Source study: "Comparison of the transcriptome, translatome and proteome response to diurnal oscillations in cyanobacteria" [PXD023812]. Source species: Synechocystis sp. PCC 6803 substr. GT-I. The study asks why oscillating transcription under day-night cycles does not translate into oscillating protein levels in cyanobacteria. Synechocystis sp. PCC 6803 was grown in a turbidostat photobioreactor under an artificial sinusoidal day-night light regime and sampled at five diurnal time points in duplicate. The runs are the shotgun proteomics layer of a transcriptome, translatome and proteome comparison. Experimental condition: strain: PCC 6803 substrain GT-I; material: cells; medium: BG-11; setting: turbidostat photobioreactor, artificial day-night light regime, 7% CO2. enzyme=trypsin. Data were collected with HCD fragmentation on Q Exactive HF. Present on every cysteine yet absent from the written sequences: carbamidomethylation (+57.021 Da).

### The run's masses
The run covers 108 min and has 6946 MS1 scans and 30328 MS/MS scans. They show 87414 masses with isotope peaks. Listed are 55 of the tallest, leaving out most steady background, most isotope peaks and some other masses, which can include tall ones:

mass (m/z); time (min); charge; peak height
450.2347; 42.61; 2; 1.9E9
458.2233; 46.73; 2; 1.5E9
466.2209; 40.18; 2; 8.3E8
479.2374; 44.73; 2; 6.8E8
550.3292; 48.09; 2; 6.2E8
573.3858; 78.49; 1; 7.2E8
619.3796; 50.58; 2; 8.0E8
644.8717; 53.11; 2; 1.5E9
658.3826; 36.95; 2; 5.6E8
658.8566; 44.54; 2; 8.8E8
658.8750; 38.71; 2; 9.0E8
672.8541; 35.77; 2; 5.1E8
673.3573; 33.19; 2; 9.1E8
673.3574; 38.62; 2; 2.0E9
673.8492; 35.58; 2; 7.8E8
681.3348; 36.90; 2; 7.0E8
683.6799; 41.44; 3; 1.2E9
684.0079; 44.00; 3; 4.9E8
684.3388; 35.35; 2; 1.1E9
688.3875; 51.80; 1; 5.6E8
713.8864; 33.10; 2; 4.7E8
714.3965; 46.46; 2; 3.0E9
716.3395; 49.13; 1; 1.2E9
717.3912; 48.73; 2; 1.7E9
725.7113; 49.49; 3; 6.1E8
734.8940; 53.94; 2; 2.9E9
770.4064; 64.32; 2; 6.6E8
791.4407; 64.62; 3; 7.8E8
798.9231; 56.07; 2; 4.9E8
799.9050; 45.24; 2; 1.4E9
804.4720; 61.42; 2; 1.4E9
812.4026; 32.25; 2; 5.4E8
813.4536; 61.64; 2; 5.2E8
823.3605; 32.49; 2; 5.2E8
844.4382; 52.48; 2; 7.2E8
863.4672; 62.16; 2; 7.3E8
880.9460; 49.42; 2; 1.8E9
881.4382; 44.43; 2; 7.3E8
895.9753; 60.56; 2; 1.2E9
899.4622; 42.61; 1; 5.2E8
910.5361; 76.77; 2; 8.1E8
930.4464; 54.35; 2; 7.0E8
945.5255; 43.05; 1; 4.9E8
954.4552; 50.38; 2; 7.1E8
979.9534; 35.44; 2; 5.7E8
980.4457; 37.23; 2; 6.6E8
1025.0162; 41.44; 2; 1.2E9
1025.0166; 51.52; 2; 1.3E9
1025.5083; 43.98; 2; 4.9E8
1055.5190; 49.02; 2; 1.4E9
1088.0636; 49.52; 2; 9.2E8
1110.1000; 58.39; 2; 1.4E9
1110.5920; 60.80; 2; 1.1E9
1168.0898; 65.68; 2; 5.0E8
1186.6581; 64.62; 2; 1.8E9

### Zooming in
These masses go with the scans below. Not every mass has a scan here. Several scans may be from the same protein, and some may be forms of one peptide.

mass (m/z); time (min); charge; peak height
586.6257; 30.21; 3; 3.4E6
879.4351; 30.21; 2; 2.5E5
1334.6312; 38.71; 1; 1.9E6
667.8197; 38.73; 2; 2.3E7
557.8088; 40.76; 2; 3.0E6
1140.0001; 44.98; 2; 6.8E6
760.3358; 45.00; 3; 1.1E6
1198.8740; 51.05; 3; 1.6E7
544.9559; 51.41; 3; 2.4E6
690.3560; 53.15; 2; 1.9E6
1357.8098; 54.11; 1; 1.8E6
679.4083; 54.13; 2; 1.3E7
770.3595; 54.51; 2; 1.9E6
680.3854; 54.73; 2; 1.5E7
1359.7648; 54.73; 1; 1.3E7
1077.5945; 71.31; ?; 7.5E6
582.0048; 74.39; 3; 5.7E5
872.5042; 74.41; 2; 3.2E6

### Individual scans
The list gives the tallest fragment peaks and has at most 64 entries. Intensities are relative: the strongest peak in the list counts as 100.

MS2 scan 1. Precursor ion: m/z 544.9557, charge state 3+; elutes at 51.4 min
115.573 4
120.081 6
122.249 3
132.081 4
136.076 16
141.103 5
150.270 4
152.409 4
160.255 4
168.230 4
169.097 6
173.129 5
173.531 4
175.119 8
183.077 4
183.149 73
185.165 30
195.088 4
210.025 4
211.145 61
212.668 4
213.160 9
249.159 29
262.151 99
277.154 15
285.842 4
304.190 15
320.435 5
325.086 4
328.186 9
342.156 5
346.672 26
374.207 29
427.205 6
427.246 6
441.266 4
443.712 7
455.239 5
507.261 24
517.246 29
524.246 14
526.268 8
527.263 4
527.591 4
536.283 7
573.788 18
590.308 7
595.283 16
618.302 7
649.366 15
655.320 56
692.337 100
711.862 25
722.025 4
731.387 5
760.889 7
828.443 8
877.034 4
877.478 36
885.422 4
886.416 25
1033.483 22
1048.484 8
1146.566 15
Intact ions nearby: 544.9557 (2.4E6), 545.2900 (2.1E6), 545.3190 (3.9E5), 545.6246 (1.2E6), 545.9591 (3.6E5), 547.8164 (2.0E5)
Candidate: IPLYLFGHPAFDSR, 99%
Identified fragments:
imm(F): 120.081
imm(Y): 136.076
int PA-CO: 141.103
int PA: 169.097
y1: 175.119
a2: 183.149
int GH: 195.088
b2: 211.145
int LY-CO: 249.159
y2: 262.151
int LY: 277.154
int FGH: 342.156
y6++: 346.672
int PLY: 374.207
y8++: 443.712
int LFGH: 455.239
y13+++: 507.261
y9++: 517.246
y4: 524.246
y10++: 573.788
y5: 595.283
y11++: 655.320
y6: 692.337
y12++: 711.862
y8: 886.416
y9: 1033.483
y10: 1146.566

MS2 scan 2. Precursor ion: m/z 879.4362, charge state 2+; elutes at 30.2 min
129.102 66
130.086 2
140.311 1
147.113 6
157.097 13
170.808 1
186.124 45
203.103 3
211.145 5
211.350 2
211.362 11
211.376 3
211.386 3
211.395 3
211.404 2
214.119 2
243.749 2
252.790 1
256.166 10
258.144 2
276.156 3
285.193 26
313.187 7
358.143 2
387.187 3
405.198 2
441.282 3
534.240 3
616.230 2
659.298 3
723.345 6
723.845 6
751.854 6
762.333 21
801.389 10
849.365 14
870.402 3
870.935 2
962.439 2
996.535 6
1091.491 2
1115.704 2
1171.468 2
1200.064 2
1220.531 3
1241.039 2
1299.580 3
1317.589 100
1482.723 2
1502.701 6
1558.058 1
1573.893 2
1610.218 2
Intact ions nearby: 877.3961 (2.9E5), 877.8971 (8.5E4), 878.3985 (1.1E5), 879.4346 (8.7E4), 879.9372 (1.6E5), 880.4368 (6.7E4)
Candidate: GVVGKPEELSPMEEEK, 99%
Identified fragments:
a2: 129.102
y1-NH3: 130.086
y1: 147.113
b2: 157.097
int GK: 186.124
b3: 256.166
y2-H2O: 258.144
y2: 276.156
a4: 285.193
b4: 313.187
int PME: 358.143
y3-H2O: 387.187
y3: 405.198
b5: 441.282
y4: 534.240
int PMEEE: 616.230
y11++: 659.298
y12++: 723.345
y12++ 13C: 723.845
y13++: 751.854
y6: 762.333
y14++: 801.389
y7: 849.365
b10: 996.535
y9: 1091.491
y10: 1220.531
y11-H2O: 1299.580
y11: 1317.589
b14: 1482.723
y13: 1502.701

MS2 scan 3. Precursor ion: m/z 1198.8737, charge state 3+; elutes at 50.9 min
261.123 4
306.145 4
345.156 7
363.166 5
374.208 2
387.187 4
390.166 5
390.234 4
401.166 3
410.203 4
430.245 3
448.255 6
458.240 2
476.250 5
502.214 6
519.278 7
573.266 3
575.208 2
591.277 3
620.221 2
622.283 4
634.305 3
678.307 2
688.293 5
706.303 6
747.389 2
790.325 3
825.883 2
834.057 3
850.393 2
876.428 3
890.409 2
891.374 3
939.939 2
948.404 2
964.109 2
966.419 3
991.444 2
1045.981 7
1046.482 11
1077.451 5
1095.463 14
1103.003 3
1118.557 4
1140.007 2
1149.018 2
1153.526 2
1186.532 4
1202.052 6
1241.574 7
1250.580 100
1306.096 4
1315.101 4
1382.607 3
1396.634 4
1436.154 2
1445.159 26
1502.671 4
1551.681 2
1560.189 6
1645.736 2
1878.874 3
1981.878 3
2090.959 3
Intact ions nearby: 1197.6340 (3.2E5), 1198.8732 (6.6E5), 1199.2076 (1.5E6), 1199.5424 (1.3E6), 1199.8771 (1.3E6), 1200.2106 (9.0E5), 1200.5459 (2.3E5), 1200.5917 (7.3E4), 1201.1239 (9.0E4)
Candidate: GFTGIDDPYEPPTNPDVECRTDLEELDESVGK, 99%
Identified fragments:
int PY: 261.123
b3: 306.145
b4-H2O: 345.156
b4: 363.166
int TGID: 387.187
int PYE: 390.166
y4: 390.234
int GIDD: 401.166
int PPTN: 410.203
a5: 448.255
b5-H2O: 458.240
b5: 476.250
y5: 519.278
b6-H2O: 573.266
b6: 591.277
int PPTNPD: 622.283
y6: 634.305
a7: 678.307
b7-H2O: 688.293
b7: 706.303
y7: 747.389
y14++: 825.883
y8: 876.428
y15++: 890.409
y16++: 939.939
b9-H2O: 948.404
b9: 966.419
y18++: 1045.981
y18++ 13C: 1046.482
b10-H2O: 1077.451
b10: 1095.463
y19++: 1103.003
y10: 1118.557
y20++: 1153.526
y21++: 1202.052
y22-H2O++: 1241.574
y22++: 1250.580
y23-H2O++: 1306.096
y23++: 1315.101
y24++: 1396.634
y25-H2O++: 1436.154
y25++: 1445.159
y26++: 1502.671
y27-NH3++: 1551.681
y27++: 1560.189
y16: 1878.874
y18: 2090.959

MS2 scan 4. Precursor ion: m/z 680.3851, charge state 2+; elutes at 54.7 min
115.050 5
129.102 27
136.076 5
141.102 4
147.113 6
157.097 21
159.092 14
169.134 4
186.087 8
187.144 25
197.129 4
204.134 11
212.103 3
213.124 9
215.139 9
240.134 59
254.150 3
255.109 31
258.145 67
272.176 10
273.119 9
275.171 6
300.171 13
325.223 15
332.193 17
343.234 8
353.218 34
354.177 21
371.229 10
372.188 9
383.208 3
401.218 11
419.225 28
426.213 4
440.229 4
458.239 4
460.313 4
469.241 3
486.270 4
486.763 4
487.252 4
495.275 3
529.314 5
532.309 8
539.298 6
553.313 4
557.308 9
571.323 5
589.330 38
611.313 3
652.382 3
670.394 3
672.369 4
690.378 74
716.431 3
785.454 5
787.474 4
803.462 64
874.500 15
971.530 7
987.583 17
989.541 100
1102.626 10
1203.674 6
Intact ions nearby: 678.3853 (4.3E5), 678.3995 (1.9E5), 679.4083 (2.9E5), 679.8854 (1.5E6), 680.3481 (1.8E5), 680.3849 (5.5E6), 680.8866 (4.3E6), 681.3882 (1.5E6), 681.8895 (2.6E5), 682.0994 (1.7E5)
Candidate: GVTIWLTGLSGAGK, 99%
Identified fragments:
a2: 129.102
y1: 147.113
b2: 157.097
imm(W): 159.092
int GAG: 186.087
int TI-CO: 187.144
int TI-H2O: 197.129
y2: 204.134
int TI: 215.139
b3-H2O: 240.134
b3: 258.145
int IW-CO: 272.176
int SGAG: 273.119
y3: 275.171
int IW: 300.171
y4: 332.193
a4: 343.234
b4-H2O: 353.218
b4: 371.229
y5-H2O: 401.218
y5: 419.225
int WLTG: 458.239
y10-H2O++: 486.270
y10-NH3++: 486.763
y10++: 495.275
a5: 529.314
y6: 532.309
b5-H2O: 539.298
b5: 557.308
y7-H2O: 571.323
y7: 589.330
b6-H2O: 652.382
b6: 670.394
y8-H2O: 672.369
y8: 690.378
y9-H2O: 785.454
y9: 803.462
y10-H2O: 971.530
y10: 989.541
y11: 1102.626
y12: 1203.674

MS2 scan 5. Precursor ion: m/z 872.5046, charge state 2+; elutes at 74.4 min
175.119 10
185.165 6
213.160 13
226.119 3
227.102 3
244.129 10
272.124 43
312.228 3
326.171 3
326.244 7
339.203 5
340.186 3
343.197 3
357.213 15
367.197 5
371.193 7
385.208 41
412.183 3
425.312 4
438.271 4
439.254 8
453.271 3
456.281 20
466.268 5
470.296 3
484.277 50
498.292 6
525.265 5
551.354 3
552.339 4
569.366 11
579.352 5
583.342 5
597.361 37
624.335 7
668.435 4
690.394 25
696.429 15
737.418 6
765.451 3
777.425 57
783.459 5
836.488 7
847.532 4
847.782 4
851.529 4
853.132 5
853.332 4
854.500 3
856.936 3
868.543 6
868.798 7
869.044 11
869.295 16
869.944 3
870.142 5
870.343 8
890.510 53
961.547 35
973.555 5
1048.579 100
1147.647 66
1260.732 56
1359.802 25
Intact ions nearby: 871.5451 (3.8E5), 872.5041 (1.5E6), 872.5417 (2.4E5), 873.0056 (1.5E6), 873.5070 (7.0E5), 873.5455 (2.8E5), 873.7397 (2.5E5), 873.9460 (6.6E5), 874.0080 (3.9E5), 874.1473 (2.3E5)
Candidate: N(+0.98)GVIVLVSAISPYAAIR, 99%
Identified fragments:
y1: 175.119
int VI-CO: 185.165
int VI: 213.160
a3: 244.129
b3: 272.124
int VIV: 312.228
int IVL: 326.244
a4: 357.213
b4-H2O: 367.197
b4: 385.208
int VIVL: 425.312
a5: 456.281
b5-H2O: 466.268
b5: 484.277
a6: 569.366
b6-H2O: 579.352
b6: 597.361
a7: 668.435
y6: 690.394
b7: 696.429
b8-H2O: 765.451
y7: 777.425
b8: 783.459
b9-H2O: 836.488
b9: 854.500
y8: 890.510
y9: 961.547
y10: 1048.579
y11: 1147.647
y12: 1260.732
y13: 1359.802

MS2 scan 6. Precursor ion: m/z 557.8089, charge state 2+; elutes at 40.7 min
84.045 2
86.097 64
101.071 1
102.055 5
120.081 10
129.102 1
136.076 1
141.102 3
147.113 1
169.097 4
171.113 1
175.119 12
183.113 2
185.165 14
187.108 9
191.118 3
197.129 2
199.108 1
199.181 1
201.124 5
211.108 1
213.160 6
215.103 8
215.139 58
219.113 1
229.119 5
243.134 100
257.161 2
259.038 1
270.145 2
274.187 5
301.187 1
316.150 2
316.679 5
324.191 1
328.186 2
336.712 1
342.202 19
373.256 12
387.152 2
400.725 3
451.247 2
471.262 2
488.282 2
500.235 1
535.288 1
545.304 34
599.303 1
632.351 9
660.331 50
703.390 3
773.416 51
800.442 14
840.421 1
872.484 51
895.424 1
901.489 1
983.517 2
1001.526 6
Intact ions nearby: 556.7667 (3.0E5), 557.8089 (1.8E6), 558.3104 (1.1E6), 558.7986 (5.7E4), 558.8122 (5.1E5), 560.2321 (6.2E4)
Candidate: LEVLDGDVVR, 99%
Identified fragments:
imm(E-H2O): 84.045
imm(L/I): 86.097
imm(E): 102.055
y1: 175.119
int VL-CO: 185.165
int DV-CO: 187.108
int EV-CO: 201.124
int EV-H2O: 211.108
int VL: 213.160
int DV: 215.103
a2: 215.139
int EV: 229.119
b2: 243.134
y2-NH3: 257.161
y2: 274.187
b3-H2O: 324.191
int VLD: 328.186
b3: 342.202
y3: 373.256
int DGDV: 387.152
y4: 488.282
y5: 545.304
y6: 660.331
y7: 773.416
y8: 872.484
y9-H2O: 983.517
y9: 1001.526

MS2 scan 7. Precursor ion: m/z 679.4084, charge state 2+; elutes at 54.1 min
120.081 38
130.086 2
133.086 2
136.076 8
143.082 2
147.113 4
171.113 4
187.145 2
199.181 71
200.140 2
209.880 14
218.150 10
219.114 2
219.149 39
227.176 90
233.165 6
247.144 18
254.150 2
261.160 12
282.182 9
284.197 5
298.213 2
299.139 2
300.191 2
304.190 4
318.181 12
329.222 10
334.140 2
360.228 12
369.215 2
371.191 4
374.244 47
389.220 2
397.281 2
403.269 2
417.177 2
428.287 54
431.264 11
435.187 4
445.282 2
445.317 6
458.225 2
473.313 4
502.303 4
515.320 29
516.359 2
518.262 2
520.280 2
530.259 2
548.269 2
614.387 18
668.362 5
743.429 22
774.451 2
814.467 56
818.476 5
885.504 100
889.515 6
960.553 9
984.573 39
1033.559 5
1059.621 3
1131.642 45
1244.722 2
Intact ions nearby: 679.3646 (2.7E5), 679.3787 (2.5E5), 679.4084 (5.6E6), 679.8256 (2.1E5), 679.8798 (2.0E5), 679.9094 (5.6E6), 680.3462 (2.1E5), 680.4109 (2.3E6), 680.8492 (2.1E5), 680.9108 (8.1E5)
Candidate: ILFVAAEVSPLAK, 99%
Identified fragments:
imm(F): 120.081
y1-NH3: 130.086
int AA: 143.082
y1: 147.113
int VA: 171.113
a2: 199.181
y2-H2O: 200.140
y2: 218.150
int FV-CO: 219.149
b2: 227.176
int LF-CO: 233.165
int FV: 247.144
int LF: 261.160
int PLA: 282.182
int FVA: 318.181
int LFV: 360.228
int SPLA: 369.215
int VAAE: 371.191
b3: 374.244
int FVAA: 389.220
y4: 428.287
int LFVA: 431.264
a4: 445.317
b4: 473.313
y5: 515.320
y6: 614.387
y7: 743.429
y8: 814.467
y9: 885.504
y10: 984.573
y11: 1131.642
y12: 1244.722
Probably mixed in: VSLVAAFSPQLVK, charge 2, m/z 679.91; its peaks: b3 300.191, y7 818.476, y8 889.515, y9 960.553, y10 1059.621

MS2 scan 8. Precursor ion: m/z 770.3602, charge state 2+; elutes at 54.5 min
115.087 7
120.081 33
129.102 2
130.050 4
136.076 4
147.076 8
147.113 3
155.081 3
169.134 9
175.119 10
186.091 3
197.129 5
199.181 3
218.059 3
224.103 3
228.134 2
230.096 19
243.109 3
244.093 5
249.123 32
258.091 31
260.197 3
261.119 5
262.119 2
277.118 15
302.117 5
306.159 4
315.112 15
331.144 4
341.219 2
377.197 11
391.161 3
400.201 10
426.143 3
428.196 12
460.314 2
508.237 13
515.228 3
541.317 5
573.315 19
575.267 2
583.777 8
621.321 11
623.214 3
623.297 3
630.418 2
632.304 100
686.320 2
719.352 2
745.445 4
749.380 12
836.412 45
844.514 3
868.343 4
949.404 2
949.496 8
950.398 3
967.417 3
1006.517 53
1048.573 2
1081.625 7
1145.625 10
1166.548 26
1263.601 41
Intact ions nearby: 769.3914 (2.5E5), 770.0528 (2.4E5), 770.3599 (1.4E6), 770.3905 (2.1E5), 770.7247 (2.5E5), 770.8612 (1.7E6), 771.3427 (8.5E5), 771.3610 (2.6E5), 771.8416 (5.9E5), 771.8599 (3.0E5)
Candidate: FEPCGLSQLMAMR, 99%
Identified fragments:
imm(F): 120.081
y1: 175.119
int CG: 218.059
int PC-CO: 230.096
a2: 249.123
int PC: 258.091
b2: 277.118
y2: 306.159
int PCG: 315.112
int CGL: 331.144
y3: 377.197
int PCGL: 428.196
y4: 508.237
int PCGLS: 515.228
y10-NH3++: 575.267
y10++: 583.777
y5: 621.321
y11-H2O++: 623.297
y11++: 632.304
y6: 749.380
y7: 836.412
y8: 949.496
y9: 1006.517
y10: 1166.548
y11: 1263.601
Probably mixed in: EM(+15.99)YNSLNVPVPGM(+15.99)VDAVTVLK, charge 3, m/z 770.06; its peaks: y1 147.113, y2 260.197, y4 460.314, y6 630.418, y7 745.445, y8 844.514, b8 967.417, y10 1048.573, y11 1145.625

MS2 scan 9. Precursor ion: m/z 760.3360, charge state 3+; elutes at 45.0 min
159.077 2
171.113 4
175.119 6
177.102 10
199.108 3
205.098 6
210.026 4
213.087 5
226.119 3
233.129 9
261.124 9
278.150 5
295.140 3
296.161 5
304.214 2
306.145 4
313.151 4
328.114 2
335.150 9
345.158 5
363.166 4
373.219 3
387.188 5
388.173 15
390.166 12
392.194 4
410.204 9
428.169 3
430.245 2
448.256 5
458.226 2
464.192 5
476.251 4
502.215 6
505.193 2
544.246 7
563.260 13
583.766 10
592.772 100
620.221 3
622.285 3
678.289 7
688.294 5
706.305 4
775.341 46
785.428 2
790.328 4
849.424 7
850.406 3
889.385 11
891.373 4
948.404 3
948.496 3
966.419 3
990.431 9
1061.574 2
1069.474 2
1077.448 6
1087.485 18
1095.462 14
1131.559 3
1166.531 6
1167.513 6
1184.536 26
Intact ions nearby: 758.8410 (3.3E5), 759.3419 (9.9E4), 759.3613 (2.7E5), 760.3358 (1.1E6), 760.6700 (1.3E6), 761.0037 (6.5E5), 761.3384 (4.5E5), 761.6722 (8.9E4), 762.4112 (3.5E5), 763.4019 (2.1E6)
Against scan 3, this peptide measures about 1315.61 Da lighter. The peaks in common include that scan's b3, b4, b5, b7, b9 and b10. Moved by the same mass, divided by the ion's charge: scan 3's y16 to 563.260 (y4 here), y18 to 775.341 (y6 here), y18++ to 388.173 (y6++ here), y21++ to 544.246 (y9++ here), y22++ to 592.772 (y10++ here).
Candidate: GFTGIDDPYEPPTNPDVECR, 99%
Identified fragments:
int TG: 159.077
int GI: 171.113
y1: 175.119
a2: 177.102
int PT: 199.108
b2: 205.098
int DP: 213.087
int PY-CO: 233.129
int PY: 261.124
a3: 278.150
int PTN-H2O: 295.140
int PPT: 296.161
b3: 306.145
int PTN: 313.151
int DDP: 328.114
y2: 335.150
b4-H2O: 345.158
b4: 363.166
int TGID: 387.188
y6++: 388.173
int PYE: 390.166
int PPTN: 410.204
a5: 448.256
y3: 464.192
b5: 476.251
int DPYE: 505.193
y9++: 544.246
y4: 563.260
y10-H2O++: 583.766
y10++: 592.772
int PPTNPD: 622.285
y5: 678.289
b7-H2O: 688.294
b7: 706.305
y6: 775.341
y7: 889.385
b9-H2O: 948.404
b9: 966.419
y8: 990.431
y9-H2O: 1069.474
b10-H2O: 1077.448
y9: 1087.485
b10: 1095.462
y10-H2O: 1166.531
y10-NH3: 1167.513
y10: 1184.536

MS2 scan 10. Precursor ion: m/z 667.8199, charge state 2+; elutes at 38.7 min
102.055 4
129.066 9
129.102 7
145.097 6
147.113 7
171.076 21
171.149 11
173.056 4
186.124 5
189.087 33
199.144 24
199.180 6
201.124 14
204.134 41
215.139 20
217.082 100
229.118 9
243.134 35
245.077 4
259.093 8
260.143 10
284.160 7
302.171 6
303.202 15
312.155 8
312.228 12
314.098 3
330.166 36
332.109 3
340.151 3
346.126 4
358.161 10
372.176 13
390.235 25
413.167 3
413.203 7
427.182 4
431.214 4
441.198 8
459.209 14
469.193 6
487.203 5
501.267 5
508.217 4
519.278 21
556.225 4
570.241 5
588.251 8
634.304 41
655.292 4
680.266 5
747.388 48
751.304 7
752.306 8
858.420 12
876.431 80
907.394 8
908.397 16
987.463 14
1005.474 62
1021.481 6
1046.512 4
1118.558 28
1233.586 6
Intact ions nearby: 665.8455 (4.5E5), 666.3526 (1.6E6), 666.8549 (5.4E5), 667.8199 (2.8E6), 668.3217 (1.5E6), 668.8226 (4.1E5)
Against scan 3, this peptide measures about 2259.97 Da lighter. Recurring here: that scan's y4, y5, y6, y7, y8 and y10.
Candidate: TDLEELDESVGK, 99%
Identified fragments:
imm(E): 102.055
y1-H2O: 129.102
y1: 147.113
y2-H2O: 186.124
a2: 189.087
int DL-CO: 201.124
y2: 204.134
int LE-CO: 215.139
b2: 217.082
int DL: 229.118
int LE: 243.134
int DE: 245.077
int EE: 259.093
a3: 302.171
y3: 303.202
b3-H2O: 312.155
int DES-H2O: 314.098
b3: 330.166
int DES: 332.109
int DLE-H2O: 340.151
int DLE: 358.161
int LEE: 372.176
y4: 390.235
a4: 431.214
b4-H2O: 441.198
b4: 459.209
int DLEE: 487.203
y5-H2O: 501.267
y5: 519.278
b5-H2O: 570.241
b5: 588.251
y6: 634.304
y7: 747.388
y8-H2O: 858.420
y8: 876.431
y9-H2O: 987.463
y9: 1005.474
y10: 1118.558
y11: 1233.586
Probably mixed in: VVLIGVAGDSGCGK, charge 2, m/z 666.35; its peaks: b2 199.144, b3 312.228, y5 508.217, y7 680.266, y8 751.304, y10 907.394

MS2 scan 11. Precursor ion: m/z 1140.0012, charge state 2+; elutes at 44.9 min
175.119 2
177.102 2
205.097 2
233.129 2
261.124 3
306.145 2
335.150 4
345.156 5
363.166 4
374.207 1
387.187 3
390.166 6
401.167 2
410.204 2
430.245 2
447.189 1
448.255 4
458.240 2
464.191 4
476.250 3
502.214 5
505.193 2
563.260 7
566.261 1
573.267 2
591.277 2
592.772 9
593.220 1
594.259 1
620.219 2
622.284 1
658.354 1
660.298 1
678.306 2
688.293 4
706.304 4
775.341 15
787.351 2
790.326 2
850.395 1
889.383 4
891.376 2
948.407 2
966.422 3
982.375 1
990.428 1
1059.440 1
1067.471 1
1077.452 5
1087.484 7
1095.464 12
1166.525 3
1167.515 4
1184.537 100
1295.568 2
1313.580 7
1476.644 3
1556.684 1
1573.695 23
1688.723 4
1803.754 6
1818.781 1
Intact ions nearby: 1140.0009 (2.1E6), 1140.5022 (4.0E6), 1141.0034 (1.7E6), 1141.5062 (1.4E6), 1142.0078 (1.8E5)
The same neutral mass as scan 9, in a different charge state and at about the same time. The peaks in common include that scan's y3, y4, y6, y7, y8, y9, y10 and y10++.
Candidate: GFTGIDDPYEPPTNPDVECR, 99%
Identified fragments:
y1: 175.119
a2: 177.102
b2: 205.097
int PY-CO: 233.129
int PY: 261.124
b3: 306.145
y2: 335.150
b4-H2O: 345.156
b4: 363.166
int TGID: 387.187
int PYE: 390.166
int GIDD: 401.167
int PPTN: 410.204
a5: 448.255
b5-H2O: 458.240
y3: 464.191
b5: 476.250
int DPYE: 505.193
y4: 563.260
b6-H2O: 573.267
b6: 591.277
y10++: 592.772
int PPTNPD: 622.284
a7: 678.306
b7-H2O: 688.293
b7: 706.304
y6: 775.341
y13++: 787.351
y7: 889.383
b9-H2O: 948.407
b9: 966.422
y8: 990.428
a10: 1067.471
b10-H2O: 1077.452
y9: 1087.484
b10: 1095.464
y10-H2O: 1166.525
y10-NH3: 1167.515
y10: 1184.537
y11-H2O: 1295.568
y11: 1313.580
y12: 1476.644
y13: 1573.695
y14: 1688.723
y15: 1803.754

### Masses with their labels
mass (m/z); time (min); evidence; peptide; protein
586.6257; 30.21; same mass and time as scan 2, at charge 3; GVVGKPEELSPMEEEK; glgA1
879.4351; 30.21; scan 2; GVVGKPEELSPMEEEK; glgA1
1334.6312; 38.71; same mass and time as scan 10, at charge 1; TDLEELDESVGK; cysC
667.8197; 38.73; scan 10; TDLEELDESVGK; cysC
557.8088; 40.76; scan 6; LEVLDGDVVR; cysC
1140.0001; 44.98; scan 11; GFTGIDDPYEPPTNPDVECR; cysC
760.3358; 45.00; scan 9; GFTGIDDPYEPPTNPDVECR; cysC
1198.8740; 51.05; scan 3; GFTGIDDPYEPPTNPDVECRTDLEELDESVGK; cysC
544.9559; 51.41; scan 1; IPLYLFGHPAFDSR; glgA1
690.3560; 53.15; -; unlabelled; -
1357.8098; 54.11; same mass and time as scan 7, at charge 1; ILFVAAEVSPLAK; glgA1
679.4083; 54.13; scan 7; ILFVAAEVSPLAK; glgA1
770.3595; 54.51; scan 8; FEPCGLSQLMAMR; glgA1
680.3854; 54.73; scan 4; GVTIWLTGLSGAGK; cysC
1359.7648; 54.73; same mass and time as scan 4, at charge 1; GVTIWLTGLSGAGK; cysC
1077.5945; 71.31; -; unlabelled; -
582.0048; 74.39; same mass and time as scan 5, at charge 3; N(+0.98)GVIVLVSAISPYAAIR; cysC
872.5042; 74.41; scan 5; N(+0.98)GVIVLVSAISPYAAIR; cysC

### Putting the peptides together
- Scans 1, 2, 7 and 8: 4 peptides of Glycogen synthase 1 (glgA1, P74521). These scans cover residues 3-15, 80-93, 357-369 and 453-468 of its 477 residues.
- Scans 3, 4, 5, 6, 9, 10 and 11: 6 peptides of Probable adenylyl-sulfate kinase (cysC, P72940). These scans cover residues 5-18, 36-45, 76-92 and 133-164 of its 177 residues.